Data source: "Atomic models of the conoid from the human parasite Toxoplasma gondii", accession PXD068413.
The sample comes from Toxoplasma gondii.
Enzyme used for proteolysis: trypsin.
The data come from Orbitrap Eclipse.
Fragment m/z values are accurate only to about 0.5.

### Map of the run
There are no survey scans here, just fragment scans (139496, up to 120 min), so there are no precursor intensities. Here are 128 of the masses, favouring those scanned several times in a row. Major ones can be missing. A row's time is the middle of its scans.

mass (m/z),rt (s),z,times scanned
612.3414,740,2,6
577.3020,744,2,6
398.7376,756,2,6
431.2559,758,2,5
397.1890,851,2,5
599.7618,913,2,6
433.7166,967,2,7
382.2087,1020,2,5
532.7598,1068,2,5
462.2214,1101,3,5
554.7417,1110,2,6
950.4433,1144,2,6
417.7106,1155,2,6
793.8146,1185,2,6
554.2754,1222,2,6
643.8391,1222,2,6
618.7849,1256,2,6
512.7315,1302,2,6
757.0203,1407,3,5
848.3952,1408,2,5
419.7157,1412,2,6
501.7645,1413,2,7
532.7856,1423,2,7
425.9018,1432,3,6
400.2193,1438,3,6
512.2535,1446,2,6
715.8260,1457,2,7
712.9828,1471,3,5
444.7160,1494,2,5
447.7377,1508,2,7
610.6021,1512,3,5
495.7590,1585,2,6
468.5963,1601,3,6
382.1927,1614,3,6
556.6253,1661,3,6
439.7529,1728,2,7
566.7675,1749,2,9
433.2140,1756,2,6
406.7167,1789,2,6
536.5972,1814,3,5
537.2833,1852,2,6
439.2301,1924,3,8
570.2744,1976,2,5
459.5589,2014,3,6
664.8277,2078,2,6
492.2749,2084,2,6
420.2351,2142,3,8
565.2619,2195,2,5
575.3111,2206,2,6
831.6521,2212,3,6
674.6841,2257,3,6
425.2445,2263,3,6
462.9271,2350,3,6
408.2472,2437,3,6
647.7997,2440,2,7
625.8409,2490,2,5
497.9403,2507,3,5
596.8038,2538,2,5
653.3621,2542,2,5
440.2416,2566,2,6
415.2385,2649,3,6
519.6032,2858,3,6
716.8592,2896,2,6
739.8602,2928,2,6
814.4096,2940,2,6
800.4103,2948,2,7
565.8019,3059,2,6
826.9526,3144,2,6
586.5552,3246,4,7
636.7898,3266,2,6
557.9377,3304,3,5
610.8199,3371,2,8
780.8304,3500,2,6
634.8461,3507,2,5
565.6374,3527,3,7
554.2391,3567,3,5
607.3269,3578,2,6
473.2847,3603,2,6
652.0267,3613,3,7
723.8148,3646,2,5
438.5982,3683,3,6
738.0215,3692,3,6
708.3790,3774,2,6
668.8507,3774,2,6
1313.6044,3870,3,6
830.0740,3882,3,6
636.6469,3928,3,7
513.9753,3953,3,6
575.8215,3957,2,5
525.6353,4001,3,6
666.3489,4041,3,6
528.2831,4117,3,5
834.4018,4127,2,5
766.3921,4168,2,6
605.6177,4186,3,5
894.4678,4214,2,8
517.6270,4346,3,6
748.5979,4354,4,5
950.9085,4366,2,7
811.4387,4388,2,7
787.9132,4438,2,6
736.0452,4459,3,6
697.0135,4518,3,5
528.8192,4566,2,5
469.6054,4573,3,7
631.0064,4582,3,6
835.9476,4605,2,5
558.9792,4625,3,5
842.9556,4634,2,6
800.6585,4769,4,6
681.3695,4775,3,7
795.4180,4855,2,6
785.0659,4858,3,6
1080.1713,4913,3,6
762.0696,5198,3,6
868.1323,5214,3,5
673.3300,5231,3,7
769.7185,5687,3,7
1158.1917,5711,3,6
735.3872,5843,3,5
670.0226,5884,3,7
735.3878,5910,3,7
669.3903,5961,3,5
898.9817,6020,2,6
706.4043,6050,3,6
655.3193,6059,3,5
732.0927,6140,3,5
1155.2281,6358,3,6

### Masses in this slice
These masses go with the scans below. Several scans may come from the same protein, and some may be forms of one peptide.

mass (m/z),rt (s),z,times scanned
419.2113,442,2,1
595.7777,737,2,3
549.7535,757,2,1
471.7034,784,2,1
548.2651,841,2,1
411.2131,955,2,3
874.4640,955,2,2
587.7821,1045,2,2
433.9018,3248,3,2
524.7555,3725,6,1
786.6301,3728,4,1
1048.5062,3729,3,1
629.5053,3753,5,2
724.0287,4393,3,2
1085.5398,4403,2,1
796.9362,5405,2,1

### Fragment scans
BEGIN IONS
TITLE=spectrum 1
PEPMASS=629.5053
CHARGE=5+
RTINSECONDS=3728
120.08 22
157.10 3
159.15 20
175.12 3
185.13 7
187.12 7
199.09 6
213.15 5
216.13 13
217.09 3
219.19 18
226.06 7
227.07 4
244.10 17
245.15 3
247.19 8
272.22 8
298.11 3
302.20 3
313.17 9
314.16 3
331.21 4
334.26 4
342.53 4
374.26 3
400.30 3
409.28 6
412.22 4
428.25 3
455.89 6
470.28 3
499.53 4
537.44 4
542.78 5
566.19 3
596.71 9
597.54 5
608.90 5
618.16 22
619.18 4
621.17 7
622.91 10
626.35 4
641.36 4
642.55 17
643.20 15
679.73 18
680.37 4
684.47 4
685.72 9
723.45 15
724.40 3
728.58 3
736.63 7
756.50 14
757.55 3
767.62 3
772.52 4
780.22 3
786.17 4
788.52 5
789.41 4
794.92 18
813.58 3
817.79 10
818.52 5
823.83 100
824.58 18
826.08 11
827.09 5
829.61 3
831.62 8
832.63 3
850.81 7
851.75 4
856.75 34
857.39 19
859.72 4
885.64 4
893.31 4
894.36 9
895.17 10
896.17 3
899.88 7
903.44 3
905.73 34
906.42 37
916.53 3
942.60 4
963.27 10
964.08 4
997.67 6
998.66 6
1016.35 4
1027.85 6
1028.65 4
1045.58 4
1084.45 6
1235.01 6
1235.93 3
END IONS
Interpreted peaks: y1 +R = 175.12, y2 +P = 272.22, y3 +H = 409.28, y4 +Q = 537.44, y5 +F = 684.47, y14++ = 826.08, y15++ +H = 894.36, y16++ +H = 963.27, y16+++ = 642.55, y17+++ +E = 685.72, y18+++ +L = 723.45, y21+++ +SDV = 823.83, y22+++ +V = 856.75, y23+++ +F = 905.73, b2 +NE = 244.10, b3 +S = 331.21, b2-H2O = 226.06, b3-H2O = 313.17, b4-H2O = 412.22, a2 = 216.13, F immonium = 120.08
Top candidate: NESVFVSDVLEHHGRPIDDSPEFQHPR (99%)

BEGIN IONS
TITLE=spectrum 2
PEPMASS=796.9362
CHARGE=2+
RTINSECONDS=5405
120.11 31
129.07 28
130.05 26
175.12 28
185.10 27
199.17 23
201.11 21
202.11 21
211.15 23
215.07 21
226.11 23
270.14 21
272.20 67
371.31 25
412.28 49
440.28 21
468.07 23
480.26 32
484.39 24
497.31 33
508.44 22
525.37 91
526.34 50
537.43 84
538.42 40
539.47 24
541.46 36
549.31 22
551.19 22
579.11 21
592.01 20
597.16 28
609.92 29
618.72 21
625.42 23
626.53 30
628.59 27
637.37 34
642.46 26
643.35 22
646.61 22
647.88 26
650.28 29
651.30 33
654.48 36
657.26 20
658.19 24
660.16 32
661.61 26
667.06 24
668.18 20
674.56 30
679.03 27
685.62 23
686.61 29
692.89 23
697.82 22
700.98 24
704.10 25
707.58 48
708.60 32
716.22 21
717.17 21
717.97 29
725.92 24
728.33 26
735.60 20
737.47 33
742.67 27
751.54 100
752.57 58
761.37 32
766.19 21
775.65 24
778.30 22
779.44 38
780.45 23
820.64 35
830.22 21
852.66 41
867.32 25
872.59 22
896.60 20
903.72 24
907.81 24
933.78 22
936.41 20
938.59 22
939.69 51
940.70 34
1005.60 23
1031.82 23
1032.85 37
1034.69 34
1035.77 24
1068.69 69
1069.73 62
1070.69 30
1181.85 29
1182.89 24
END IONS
Interpreted peaks: y1 +R = 175.12, y2 +P = 272.20, y3 +V = 371.31, y4 +L = 484.39, y5 +G = 541.46, y6 +L = 654.48, y7 +P = 751.54, y8 +T = 852.66, y9 +S = 939.69, y10 +E = 1068.69, y11 +I = 1181.85, b2 +(-17.03)-QV = 211.15, b4 +SN = 412.28, b5 +I = 525.37, b5-NH3 = 508.44, b6-NH3 = 637.37, y7 isotope = 752.57, y9 isotope = 940.70, y11 isotope = 1182.89
Top candidate: (-17.03)-QVSNIESTPLGLVPR (99%)

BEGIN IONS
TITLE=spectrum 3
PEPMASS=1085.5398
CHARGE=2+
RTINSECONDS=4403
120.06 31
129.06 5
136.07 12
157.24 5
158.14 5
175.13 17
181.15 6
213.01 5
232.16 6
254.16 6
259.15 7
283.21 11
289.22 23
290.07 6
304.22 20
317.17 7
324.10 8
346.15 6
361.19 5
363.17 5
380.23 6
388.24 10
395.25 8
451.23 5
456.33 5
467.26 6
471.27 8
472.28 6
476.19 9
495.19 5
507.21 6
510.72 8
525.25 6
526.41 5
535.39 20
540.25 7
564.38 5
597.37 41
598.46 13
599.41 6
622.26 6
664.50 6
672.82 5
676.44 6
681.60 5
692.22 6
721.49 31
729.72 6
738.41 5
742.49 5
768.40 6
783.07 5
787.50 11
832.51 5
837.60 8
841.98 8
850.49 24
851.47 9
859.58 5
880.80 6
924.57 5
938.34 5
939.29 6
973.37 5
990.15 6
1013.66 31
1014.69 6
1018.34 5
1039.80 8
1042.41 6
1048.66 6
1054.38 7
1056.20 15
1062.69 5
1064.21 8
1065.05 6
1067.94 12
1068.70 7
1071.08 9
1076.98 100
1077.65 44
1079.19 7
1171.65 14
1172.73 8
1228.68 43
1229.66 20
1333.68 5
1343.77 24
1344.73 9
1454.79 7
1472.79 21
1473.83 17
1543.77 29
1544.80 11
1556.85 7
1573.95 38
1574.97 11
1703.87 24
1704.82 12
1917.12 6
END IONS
Interpreted peaks: y1 +R = 175.13, y3 +ST = 363.17, y5 +AY = 597.37, y7 +FD = 859.58, y8 +N = 973.37, y11 +SLC(+57.02) = 1333.68, y18 = 1917.12, b2 +RP = 254.16, b6 = 540.25, b9 +AII = 837.60, b10 +S = 924.57, b15 = 1573.95, b15++ = 787.50, y1-H2O = 157.24, y2-NH3 = 259.15, y3-NH3 = 346.15, b4-H2O = 380.23, b5-H2O = 451.23, b15-NH3 = 1556.85, a1 = 129.06, a3 = 283.21, prec-H2O++ = 1076.98, F immonium = 120.06, Y immonium = 136.07, y5 isotope = 598.46, b15 isotope = 1574.97
Top candidate: RPGSAAAIISLC(+57.02)NFDAYSTR (99%)

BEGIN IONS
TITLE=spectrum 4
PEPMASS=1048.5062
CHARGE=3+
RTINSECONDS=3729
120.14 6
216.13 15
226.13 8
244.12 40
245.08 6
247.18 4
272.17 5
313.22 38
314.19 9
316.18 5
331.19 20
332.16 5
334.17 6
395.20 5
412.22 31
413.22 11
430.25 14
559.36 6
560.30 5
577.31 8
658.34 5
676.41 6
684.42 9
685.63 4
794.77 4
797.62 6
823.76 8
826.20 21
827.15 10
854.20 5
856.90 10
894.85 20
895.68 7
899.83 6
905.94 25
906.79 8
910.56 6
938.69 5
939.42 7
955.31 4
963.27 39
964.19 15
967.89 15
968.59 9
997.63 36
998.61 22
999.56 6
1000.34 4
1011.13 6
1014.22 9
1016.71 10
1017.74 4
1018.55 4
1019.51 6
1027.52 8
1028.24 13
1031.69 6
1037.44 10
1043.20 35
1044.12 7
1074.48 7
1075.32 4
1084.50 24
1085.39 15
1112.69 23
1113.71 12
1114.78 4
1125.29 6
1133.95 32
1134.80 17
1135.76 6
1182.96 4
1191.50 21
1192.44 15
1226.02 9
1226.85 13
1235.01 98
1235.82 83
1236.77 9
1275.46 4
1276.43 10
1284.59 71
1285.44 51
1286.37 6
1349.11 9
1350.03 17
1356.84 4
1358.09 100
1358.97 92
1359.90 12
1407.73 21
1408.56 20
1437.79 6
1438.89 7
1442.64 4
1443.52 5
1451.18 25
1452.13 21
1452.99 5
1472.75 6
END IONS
Same neutral mass as scan 1, at another charge and at about the same time. Shared peaks include scan 1's b2, b3, y2, y5, y14++, y15++, y16++ and y22+++.
Interpreted peaks: y2 +PR = 272.17, y5 +FQH = 684.42, y7 +PE = 910.56, y8 +S = 997.63, y9 +D = 1112.69, y12 +PID = 1437.79, y13++ +R = 797.62, y14++ +G = 826.20, y15++ +H = 894.85, y16++ +H = 963.27, y17++ +E = 1027.52, y18++ +L = 1084.50, y19++ +V = 1133.95, y20++ +D = 1191.50, y21++ +S = 1235.01, y22++ +V = 1284.59, y22+++ = 856.90, y23++ +F = 1358.09, y25++ +SV = 1451.18, y25+++ = 967.89, b2 +NE = 244.12, b3 +S = 331.19, b4 +V = 430.25, b5 +F = 577.31, b6 +V = 676.41, b12 = 1356.84, b15++ +HGR = 854.20, b18++ +PID = 1016.71, b2-H2O = 226.13, b3-H2O = 313.22, b4-H2O = 412.22, b5-H2O = 559.36, b6-H2O = 658.34, a2 = 216.13, F immonium = 120.14, b4-H2O isotope = 413.22, y8 isotope = 998.61, y9 isotope = 1113.71, y12 isotope = 1438.89
Top candidate: NESVFVSDVLEHHGRPIDDSPEFQHPR (99%)

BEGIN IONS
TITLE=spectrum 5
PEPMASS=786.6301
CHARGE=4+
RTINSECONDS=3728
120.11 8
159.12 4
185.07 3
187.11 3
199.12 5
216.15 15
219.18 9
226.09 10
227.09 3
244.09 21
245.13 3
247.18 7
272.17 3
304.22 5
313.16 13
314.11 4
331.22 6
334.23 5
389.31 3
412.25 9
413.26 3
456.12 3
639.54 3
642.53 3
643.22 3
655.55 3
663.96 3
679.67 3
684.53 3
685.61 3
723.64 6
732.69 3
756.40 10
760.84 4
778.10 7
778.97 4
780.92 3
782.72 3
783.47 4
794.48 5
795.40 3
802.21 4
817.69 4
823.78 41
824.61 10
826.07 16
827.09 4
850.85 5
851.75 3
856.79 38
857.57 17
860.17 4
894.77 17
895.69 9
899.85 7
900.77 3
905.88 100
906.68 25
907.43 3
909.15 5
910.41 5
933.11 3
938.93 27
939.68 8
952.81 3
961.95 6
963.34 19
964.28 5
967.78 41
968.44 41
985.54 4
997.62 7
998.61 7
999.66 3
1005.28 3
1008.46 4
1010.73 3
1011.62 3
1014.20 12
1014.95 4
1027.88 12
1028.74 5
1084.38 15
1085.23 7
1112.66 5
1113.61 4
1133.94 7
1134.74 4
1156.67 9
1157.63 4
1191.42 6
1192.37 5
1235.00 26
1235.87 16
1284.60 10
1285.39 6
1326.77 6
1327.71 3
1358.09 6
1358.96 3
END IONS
Same neutral mass as scan 1, in a different charge state and at about the same time. The peaks in common include that scan's b3, y2, y14++, y15++, y16++, y21+++, y22+++ and y23+++.
Interpreted peaks: y2 +PR = 272.17, y7 = 910.41, y8 +S = 997.62, y9 +D = 1112.66, y14++ = 826.07, y15++ +H = 894.77, y16++ +H = 963.34, y17++ +E = 1027.88, y18++ +L = 1084.38, y19+++ +V = 756.40, y21++ +SD = 1235.00, y21+++ = 823.78, y22++ +V = 1284.60, y22+++ = 856.79, y23+++ +F = 905.88, y25+++ +SV = 967.78, b2 +NE = 244.09, b3 +S = 331.22, b2-H2O = 226.09, b3-H2O = 313.16, b4-H2O = 412.25, a2 = 216.15, F immonium = 120.11, y9 isotope = 1113.61
Top candidate: NESVFVSDVLEHHGRPIDDSPEFQHPR (99%)

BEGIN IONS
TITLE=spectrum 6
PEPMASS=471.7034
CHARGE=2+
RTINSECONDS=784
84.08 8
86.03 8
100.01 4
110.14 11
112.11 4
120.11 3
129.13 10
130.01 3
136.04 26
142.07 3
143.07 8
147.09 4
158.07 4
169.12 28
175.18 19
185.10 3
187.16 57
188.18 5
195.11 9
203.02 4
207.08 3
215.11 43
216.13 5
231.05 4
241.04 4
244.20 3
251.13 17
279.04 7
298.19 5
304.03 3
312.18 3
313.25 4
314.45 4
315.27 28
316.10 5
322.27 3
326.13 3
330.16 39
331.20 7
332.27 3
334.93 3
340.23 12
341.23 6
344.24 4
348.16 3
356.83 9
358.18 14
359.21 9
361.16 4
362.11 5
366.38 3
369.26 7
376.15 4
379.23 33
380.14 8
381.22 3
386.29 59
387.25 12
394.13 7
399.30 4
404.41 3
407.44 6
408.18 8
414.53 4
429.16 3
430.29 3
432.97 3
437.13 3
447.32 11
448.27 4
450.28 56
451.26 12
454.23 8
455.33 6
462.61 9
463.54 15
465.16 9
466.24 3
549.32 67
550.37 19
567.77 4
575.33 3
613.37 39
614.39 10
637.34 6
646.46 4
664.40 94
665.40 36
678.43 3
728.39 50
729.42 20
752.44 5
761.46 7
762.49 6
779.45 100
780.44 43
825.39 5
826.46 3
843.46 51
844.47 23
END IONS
Interpreted peaks: y1 +R = 175.18, y2 +M(+15.99) = 322.27, y3 +G = 379.23, y4 +A = 450.28, y5 +Y = 613.37, y6 +D = 728.39, y7 +D = 843.46, b2 +VD = 215.11, b3 +D = 330.16, y7-H2O = 825.39, b3-H2O = 312.18, a2 = 187.16, prec-H2O++ = 462.61, Y immonium = 136.04, y3 isotope = 380.14, y4 isotope = 451.26, y5 isotope = 614.39, y6 isotope = 729.42, y7 isotope = 844.47
Top candidate: VDDYAGM(+15.99)R (99%)

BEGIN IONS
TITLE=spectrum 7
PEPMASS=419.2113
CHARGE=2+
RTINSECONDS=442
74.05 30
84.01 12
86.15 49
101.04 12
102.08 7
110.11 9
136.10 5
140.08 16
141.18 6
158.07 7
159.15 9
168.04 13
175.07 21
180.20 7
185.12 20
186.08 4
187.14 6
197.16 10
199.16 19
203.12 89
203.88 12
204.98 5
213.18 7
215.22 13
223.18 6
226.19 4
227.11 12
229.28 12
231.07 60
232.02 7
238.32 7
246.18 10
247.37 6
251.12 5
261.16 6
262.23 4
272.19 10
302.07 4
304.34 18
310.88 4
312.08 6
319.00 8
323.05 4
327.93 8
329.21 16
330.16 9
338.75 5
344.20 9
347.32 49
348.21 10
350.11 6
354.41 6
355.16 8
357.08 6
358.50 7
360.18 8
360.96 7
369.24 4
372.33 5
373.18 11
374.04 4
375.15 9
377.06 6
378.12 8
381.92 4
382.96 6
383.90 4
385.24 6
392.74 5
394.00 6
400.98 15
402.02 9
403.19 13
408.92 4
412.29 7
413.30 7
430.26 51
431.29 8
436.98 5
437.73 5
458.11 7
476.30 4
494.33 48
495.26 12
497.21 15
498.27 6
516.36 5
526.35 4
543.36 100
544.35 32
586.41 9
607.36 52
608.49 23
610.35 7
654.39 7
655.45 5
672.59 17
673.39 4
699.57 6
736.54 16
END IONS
Interpreted peaks: y1 +R = 175.07, y2 +A = 246.18, y3 +T = 347.32, y4 +M(+15.99) = 494.33, y5 +I = 607.36, y5++ = 304.34, y6 +E = 736.54, b2 +TE = 231.07, b3 +I = 344.20, y2-NH3 = 229.28, y3-H2O = 329.21, y4-H2O = 476.30, b2-H2O = 213.18, a1 = 74.05, a2 = 203.12, L/I immonium = 86.15, y4 isotope = 495.26, y5 isotope = 608.49
Top candidate: TEIM(+15.99)TAR (99%)

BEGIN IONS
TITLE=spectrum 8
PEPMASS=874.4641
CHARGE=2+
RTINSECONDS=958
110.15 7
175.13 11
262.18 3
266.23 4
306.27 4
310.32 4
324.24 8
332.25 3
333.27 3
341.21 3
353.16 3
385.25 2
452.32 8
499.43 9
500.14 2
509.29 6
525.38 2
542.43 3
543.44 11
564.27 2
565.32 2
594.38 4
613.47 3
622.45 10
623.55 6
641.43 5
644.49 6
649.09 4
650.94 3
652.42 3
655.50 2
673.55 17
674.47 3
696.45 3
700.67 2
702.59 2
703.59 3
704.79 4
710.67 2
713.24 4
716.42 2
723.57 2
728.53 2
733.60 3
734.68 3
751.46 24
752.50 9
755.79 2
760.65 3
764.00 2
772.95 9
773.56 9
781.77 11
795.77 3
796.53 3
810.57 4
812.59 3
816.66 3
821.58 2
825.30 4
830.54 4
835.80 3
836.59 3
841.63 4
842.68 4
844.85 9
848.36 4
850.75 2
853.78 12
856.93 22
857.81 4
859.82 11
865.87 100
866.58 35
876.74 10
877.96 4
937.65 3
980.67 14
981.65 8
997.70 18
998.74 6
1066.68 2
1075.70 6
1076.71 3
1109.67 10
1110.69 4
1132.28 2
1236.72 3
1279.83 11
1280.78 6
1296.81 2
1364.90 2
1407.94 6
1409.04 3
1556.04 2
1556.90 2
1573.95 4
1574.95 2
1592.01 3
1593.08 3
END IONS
Interpreted peaks: y1 +R = 175.13, y2 +S = 262.18, y7 = 673.55, y10 +PAR = 997.70, y10++ = 499.43, y13 +GIE = 1296.81, y13++ = 649.09, y15++ +HQ = 781.77, b3 +VSH = 324.24, b4 +Q = 452.32, b5 +G = 509.29, b6 +I = 622.45, b7 +E = 751.46, b8 +P = 848.36, b10 +AR = 1075.70, b16 = 1573.95, y3-NH3 = 332.25, y7-H2O = 655.50, y8-NH3 = 812.59, y10-NH3 = 980.67, y11-NH3 = 1109.67, y13-NH3 = 1279.83, b3-H2O = 306.27, b8-H2O = 830.54, b16-NH3 = 1556.90, a6 = 594.38, prec-H2O++ = 865.87, H immonium = 110.15, y7 isotope = 674.47, b7 isotope = 752.50, y10-NH3 isotope = 981.65, y10 isotope = 998.74, b10 isotope = 1076.71, y11-NH3 isotope = 1110.69, y13-NH3 isotope = 1280.78, b16 isotope = 1574.95
Top candidate: VSHQGIEPARPAGVSSR (99%)

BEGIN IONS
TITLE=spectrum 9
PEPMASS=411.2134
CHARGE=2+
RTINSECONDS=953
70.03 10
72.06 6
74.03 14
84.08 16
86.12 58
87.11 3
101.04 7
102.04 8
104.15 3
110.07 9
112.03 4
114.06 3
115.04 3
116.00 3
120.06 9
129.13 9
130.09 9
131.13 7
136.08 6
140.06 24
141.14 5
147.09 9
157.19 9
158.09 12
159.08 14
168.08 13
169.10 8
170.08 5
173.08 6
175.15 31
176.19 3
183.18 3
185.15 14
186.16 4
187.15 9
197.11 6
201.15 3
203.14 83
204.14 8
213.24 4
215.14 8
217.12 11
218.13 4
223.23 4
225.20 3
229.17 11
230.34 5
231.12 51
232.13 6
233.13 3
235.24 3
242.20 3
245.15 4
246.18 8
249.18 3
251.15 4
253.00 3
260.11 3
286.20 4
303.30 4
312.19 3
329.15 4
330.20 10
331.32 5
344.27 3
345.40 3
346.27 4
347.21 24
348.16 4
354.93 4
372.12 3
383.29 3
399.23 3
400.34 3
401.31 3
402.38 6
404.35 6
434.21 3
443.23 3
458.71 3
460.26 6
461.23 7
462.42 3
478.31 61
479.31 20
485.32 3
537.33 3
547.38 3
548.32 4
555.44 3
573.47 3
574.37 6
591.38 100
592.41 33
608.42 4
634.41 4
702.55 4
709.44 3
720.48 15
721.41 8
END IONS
Relative to scan 7, the neutral mass is about 16.00 Da lighter. Shared peaks include that scan's b2, b3, y1, y2 and y3. Shifted by that mass: that scan's y4 to 478.31, y5 to 591.38, y6 to 720.48.
Interpreted peaks: y1 +R = 175.15, y2 +A = 246.18, y3 +T = 347.21, y4 +M = 478.31, y5 +I = 591.38, y6 +E = 720.48, b2 +TE = 231.12, b3 +I = 344.27, y1-H2O = 157.19, y1-NH3 = 158.09, y2-NH3 = 229.17, y3-NH3 = 330.20, y4-H2O = 460.26, y4-NH3 = 461.23, y5-NH3 = 574.37, a1 = 74.03, a2 = 203.14, L/I immonium = 86.12, M immonium = 104.15, y4-NH3 isotope = 462.42, y4 isotope = 479.31, y5 isotope = 592.41, y6 isotope = 721.41
Top candidate: TEIMTAR (99%)

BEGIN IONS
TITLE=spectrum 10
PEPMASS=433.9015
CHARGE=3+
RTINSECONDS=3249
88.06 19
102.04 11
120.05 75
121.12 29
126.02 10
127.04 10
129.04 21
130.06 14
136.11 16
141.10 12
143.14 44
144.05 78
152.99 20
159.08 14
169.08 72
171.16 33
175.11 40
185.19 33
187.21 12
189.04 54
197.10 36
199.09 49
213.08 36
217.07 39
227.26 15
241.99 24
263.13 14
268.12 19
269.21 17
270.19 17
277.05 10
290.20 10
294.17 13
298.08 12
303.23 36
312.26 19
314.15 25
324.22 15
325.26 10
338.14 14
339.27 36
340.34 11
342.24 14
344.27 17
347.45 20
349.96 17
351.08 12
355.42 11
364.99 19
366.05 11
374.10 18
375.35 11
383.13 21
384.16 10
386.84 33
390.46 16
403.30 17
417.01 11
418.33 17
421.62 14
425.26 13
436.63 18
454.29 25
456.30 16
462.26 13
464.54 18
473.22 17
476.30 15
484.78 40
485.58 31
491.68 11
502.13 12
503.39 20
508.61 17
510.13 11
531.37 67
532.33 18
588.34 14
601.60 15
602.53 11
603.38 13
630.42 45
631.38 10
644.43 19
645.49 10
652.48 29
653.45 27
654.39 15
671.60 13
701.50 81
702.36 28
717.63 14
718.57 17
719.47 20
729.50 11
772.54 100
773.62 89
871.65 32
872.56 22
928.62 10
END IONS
Interpreted peaks: y2 +RK = 303.23, y3 +D = 418.33, y4 +L = 531.37, y5 +V = 630.42, y6 +A = 701.50, y7 +A = 772.54, y7++ = 386.84, y8 +V = 871.65, y9++ +P = 484.78, b2 +DT = 217.07, b2-H2O = 199.09, b3-H2O = 314.15, a1 = 88.06, a2 = 189.04, y4 isotope = 532.33, y5 isotope = 631.38, y6 isotope = 702.36, y8 isotope = 872.56
Top candidate: DTDPVAAVLDRK (99%)

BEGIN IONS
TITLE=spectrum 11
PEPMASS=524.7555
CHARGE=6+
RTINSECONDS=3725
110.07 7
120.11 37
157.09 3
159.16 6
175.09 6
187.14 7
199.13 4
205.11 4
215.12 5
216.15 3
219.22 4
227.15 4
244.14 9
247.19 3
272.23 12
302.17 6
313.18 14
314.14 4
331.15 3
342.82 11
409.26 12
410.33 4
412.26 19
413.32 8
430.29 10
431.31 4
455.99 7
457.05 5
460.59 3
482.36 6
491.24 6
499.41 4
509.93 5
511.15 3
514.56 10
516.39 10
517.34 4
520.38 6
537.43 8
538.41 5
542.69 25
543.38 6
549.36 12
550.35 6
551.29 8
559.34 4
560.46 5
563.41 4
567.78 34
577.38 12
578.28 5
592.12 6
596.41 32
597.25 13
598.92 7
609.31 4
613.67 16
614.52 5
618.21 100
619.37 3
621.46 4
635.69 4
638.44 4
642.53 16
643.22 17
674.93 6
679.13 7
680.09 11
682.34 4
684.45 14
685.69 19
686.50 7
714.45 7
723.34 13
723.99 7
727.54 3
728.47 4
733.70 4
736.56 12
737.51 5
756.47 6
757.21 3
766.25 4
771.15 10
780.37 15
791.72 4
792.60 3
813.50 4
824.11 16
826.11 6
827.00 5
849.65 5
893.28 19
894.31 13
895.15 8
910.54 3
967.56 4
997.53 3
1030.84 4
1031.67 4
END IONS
Same neutral mass as scan 1, at another charge and at about the same time. The peaks in common include that scan's y1, y2, y3, y4, y5, y16+++, y17+++ and y18+++.
Interpreted peaks: y1 +R = 175.09, y2 +P = 272.23, y3 +H = 409.26, y4 +Q = 537.43, y5 +F = 684.45, y5++ = 342.82, y6 +E = 813.50, y7 +P = 910.54, y8 +S = 997.53, y16+++ = 642.53, y17+++ +E = 685.69, y18+++ +L = 723.34, b2 +NE = 244.14, b3 +S = 331.15, b4 +V = 430.29, b5 +F = 577.38, b3-H2O = 313.18, b4-H2O = 412.26, a5 = 549.36, H immonium = 110.07, F immonium = 120.11, y3 isotope = 410.33, b5 isotope = 578.28
Top candidate: NESVFVSDVLEHHGRPIDDSPEFQHPR (99%)

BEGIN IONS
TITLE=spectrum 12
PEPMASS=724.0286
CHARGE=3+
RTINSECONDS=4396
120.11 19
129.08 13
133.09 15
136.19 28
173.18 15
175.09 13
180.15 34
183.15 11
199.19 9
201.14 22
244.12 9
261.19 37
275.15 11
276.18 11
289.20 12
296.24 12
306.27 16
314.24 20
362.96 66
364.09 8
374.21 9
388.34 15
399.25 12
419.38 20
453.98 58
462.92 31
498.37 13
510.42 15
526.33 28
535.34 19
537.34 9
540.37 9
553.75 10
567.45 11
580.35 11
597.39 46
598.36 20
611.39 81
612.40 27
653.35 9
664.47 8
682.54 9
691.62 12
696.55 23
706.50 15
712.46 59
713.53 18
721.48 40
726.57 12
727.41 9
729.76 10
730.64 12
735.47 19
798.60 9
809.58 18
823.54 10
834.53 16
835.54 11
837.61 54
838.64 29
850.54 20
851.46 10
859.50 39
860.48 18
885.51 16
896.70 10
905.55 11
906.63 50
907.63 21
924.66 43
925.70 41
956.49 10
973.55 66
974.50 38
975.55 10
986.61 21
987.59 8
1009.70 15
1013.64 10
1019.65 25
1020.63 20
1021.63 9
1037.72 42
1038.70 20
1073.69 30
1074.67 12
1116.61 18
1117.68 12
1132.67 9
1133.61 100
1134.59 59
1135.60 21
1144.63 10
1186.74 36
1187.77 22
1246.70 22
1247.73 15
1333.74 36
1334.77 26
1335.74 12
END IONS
The same neutral mass as scan 3, in a different charge state and at about the same time. The peaks in common include that scan's b6, b9, b10, y1, y5, y7, y8 and y11.
Interpreted peaks: y1 +R = 175.09, y2 +T = 276.18, y4 +YS = 526.33, y5 +A = 597.39, y6 +D = 712.46, y7 +F = 859.50, y8 +N = 973.55, y9 +C(+57.02) = 1133.61, y9++ = 567.45, y10 +L = 1246.70, y11 +S = 1333.74, b6 = 540.37, b7 +A = 611.39, b7++ = 306.27, b8++ +I = 362.96, b9 +I = 837.61, b9++ = 419.38, b10 +S = 924.66, b10++ = 462.92, b11 +L = 1037.72, y5-NH3 = 580.35, y8-NH3 = 956.49, b8-H2O = 706.50, b10-H2O = 906.63, b10-H2O++ = 453.98, b11-H2O = 1019.65, b11-H2O++ = 510.42, a8 = 696.55, a9 = 809.58, F immonium = 120.11, Y immonium = 136.19, y5 isotope = 598.36, b7 isotope = 612.40, y6 isotope = 713.53, b9 isotope = 838.64, y7 isotope = 860.48, b10-H2O isotope = 907.63, y8 isotope = 974.50, b11 isotope = 1038.70, y9 isotope = 1134.59, y10 isotope = 1247.73, y11 isotope = 1334.77
Top candidate: RPGSAAAIISLC(+57.02)NFDAYSTR (99%)

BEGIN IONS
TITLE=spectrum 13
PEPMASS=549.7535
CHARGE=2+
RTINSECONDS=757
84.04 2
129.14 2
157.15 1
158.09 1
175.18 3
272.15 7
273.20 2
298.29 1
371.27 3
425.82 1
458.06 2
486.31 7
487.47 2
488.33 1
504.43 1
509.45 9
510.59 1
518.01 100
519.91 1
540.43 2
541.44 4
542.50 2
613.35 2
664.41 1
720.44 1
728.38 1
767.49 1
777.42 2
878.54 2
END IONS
Compared with scan 6, this peptide measures about 156.10 Da heavier. The peaks in common include that scan's y1 and y5. Shifted by that mass: that scan's b2 to 371.27 (b3 here), b3 to 486.31 (b4 here).
Interpreted peaks: y1 +R = 175.18, y5 = 613.35, b3 +RVD = 371.27, b4 +D = 486.31, b6 +YA = 720.44, b7 +G = 777.42, b4 isotope = 487.47
Top candidate: RVDDYAGM(+15.99)R (90%)

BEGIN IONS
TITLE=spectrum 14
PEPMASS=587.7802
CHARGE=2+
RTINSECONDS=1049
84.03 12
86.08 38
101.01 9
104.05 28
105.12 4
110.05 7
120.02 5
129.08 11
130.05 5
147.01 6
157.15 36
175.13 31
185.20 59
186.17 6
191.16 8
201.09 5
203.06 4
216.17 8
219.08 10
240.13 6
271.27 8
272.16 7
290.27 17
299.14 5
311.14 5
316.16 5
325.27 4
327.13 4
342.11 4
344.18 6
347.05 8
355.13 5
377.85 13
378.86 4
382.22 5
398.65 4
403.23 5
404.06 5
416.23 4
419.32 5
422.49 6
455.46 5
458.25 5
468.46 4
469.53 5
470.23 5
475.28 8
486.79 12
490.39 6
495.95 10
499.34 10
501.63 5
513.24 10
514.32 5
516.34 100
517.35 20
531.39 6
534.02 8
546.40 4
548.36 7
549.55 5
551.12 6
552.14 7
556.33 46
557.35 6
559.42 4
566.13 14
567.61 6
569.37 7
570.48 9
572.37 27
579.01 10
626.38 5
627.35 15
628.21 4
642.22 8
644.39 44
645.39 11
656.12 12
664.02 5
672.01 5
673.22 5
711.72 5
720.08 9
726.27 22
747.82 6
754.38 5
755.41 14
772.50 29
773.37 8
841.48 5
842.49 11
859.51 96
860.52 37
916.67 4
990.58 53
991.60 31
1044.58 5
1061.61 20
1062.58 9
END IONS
Interpreted peaks: y1 +R = 175.13, y2 +D = 290.27, y3 +E = 419.32, y4 +P = 516.34, y5 +Q = 644.39, y6 +Q = 772.50, y7 +S = 859.51, y8 +M = 990.58, y8++ = 495.95, y9 +A = 1061.61, b2 +LA = 185.20, b4 +MS = 403.23, b5 +Q = 531.39, y4-NH3 = 499.34, y5-H2O = 626.38, y5-NH3 = 627.35, y6-H2O = 754.38, y6-NH3 = 755.41, y7-H2O = 841.48, y7-NH3 = 842.49, y8-H2O++ = 486.79, y9-NH3 = 1044.58, a2 = 157.15, prec-H2O++ = 579.01, M immonium = 104.05, y4 isotope = 517.35, y5-NH3 isotope = 628.21, y5 isotope = 645.39, y6 isotope = 773.37, y7 isotope = 860.52, y8 isotope = 991.60, y9 isotope = 1062.58
Top candidate: LAMSQQPEDR (99%)

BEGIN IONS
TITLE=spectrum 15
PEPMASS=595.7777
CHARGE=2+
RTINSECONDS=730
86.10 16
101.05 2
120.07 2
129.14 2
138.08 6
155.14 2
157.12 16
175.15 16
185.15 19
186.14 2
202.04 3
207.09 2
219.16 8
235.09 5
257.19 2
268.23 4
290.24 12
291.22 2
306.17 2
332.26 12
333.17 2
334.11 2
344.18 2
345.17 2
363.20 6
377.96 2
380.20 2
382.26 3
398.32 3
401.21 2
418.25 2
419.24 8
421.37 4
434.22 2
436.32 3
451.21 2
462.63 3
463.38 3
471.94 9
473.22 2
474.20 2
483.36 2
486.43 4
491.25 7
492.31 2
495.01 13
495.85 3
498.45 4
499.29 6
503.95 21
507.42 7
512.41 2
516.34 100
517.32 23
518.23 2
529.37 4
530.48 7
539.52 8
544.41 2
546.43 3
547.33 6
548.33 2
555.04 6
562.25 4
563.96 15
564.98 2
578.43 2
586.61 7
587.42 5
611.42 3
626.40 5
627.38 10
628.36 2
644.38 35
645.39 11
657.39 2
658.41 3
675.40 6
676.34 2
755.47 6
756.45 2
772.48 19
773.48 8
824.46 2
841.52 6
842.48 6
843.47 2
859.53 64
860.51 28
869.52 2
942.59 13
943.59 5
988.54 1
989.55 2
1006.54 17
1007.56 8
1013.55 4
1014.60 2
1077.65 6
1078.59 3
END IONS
Relative to scan 14, this peptide measures about 15.99 Da heavier. The peaks in common include that scan's b2, y1, y2, y4, y5 and y7. Moved by the same mass, divided by the ion's charge: that scan's b5 to 547.33, y8 to 1006.54, y8++ to 503.95, y9 to 1077.65.
Interpreted peaks: y1 +R = 175.15, y2 +D = 290.24, y4 +PE = 516.34, y5 +Q = 644.38, y7 +SQ = 859.53, y8 +M(+15.99) = 1006.54, y8++ = 503.95, y9 +A = 1077.65, y9++ = 539.52, b2 +LA = 185.15, b3 +M(+15.99) = 332.26, b5 +SQ = 547.33, b6 +Q = 675.40, y4-NH3 = 499.29, y5-H2O = 626.40, y5-NH3 = 627.38, y7-H2O = 841.52, y7-NH3 = 842.48, y8-H2O++ = 495.01, b5-H2O = 529.37, b6-H2O = 657.39, b6-NH3 = 658.41, y1-H2O or a2 = 157.12, y6 or b7 = 772.48, y4 isotope = 517.32, b5 isotope = 548.33, y5-NH3 isotope = 628.36, y5 isotope = 645.39, b6 isotope = 676.34, y7-NH3 isotope = 843.47, y7 isotope = 860.51, y8 isotope = 1007.56, y9 isotope = 1078.59
Top candidate: LAM(+15.99)SQQPEDR (99%)

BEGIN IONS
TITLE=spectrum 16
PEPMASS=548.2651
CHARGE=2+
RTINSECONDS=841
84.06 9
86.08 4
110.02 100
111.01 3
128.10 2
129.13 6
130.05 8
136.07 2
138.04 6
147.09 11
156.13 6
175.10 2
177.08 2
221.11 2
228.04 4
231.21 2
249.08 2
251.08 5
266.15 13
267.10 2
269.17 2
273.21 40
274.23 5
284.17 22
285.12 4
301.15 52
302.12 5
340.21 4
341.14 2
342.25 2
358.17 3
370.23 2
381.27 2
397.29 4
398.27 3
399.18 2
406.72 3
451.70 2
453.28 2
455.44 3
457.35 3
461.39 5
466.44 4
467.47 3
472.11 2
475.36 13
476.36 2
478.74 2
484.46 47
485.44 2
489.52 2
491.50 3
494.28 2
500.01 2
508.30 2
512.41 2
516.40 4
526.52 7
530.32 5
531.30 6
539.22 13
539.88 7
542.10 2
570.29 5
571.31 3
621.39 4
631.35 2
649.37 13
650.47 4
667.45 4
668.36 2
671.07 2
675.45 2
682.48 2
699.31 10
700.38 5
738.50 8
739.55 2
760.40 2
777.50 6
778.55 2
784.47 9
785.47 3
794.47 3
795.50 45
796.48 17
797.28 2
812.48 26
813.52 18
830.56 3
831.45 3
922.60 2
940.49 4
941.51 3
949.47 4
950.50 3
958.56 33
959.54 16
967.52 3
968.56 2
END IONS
Interpreted peaks: y1 +K = 147.09, y2 +H = 284.17, y3 +L = 397.29, y4 +E = 526.52, y6 +PD = 738.50, y7 +G = 795.50, y8 +Y = 958.56, b2 +HY = 301.15, b3 +G = 358.17, b4 +P = 455.44, b5 +D = 570.29, b6 +E = 699.31, b7 +L = 812.48, b8 +H = 949.47, b8++ = 475.36, y1-NH3 = 130.05, y2-H2O = 266.15, y7-H2O = 777.50, y8-H2O = 940.49, b3-H2O = 340.21, b7-H2O = 794.47, a2 = 273.21, a7 = 784.47, prec-H2O++ = 539.22, L/I immonium = 86.08, Y immonium = 136.07, b6 isotope = 700.38, y6 isotope = 739.55, y7 isotope = 796.48, y8 isotope = 959.54
Top candidate: HYGPDELHK (99%)

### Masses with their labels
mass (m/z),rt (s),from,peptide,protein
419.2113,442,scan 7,TEIM(+15.99)TAR,SPM2
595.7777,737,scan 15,LAM(+15.99)SQQPEDR,SPM2
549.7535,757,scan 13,RVDDYAGM(+15.99)R,SPM2
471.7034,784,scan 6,VDDYAGM(+15.99)R,SPM2
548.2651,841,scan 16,HYGPDELHK,SPM2
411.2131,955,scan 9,TEIMTAR,SPM2
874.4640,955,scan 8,VSHQGIEPARPAGVSSR,SPM2
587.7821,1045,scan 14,LAMSQQPEDR,SPM2
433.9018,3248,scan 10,DTDPVAAVLDRK,SPM2
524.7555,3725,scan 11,NESVFVSDVLEHHGRPIDDSPEFQHPR,SPM2
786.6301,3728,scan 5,NESVFVSDVLEHHGRPIDDSPEFQHPR,SPM2
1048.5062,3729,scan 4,NESVFVSDVLEHHGRPIDDSPEFQHPR,SPM2
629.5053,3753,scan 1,NESVFVSDVLEHHGRPIDDSPEFQHPR,SPM2
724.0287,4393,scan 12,RPGSAAAIISLC(+57.02)NFDAYSTR,SPM2
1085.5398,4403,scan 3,RPGSAAAIISLC(+57.02)NFDAYSTR,SPM2
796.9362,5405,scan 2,(-17.03)-QVSNIESTPLGLVPR,SPM2

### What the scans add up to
- Scans 1, 2, 3, 4, 5, 6, 7, 8, 9, 10, 11, 12, 13, 14, 15 and 16: 10 peptides of Microtubule associated protein SPM2 (SPM2, S8GR18). These scans cover residues 39-55, 62-71, 102-122, 150-176, 195-203, 219-245 and 255-269 of its 357 residues.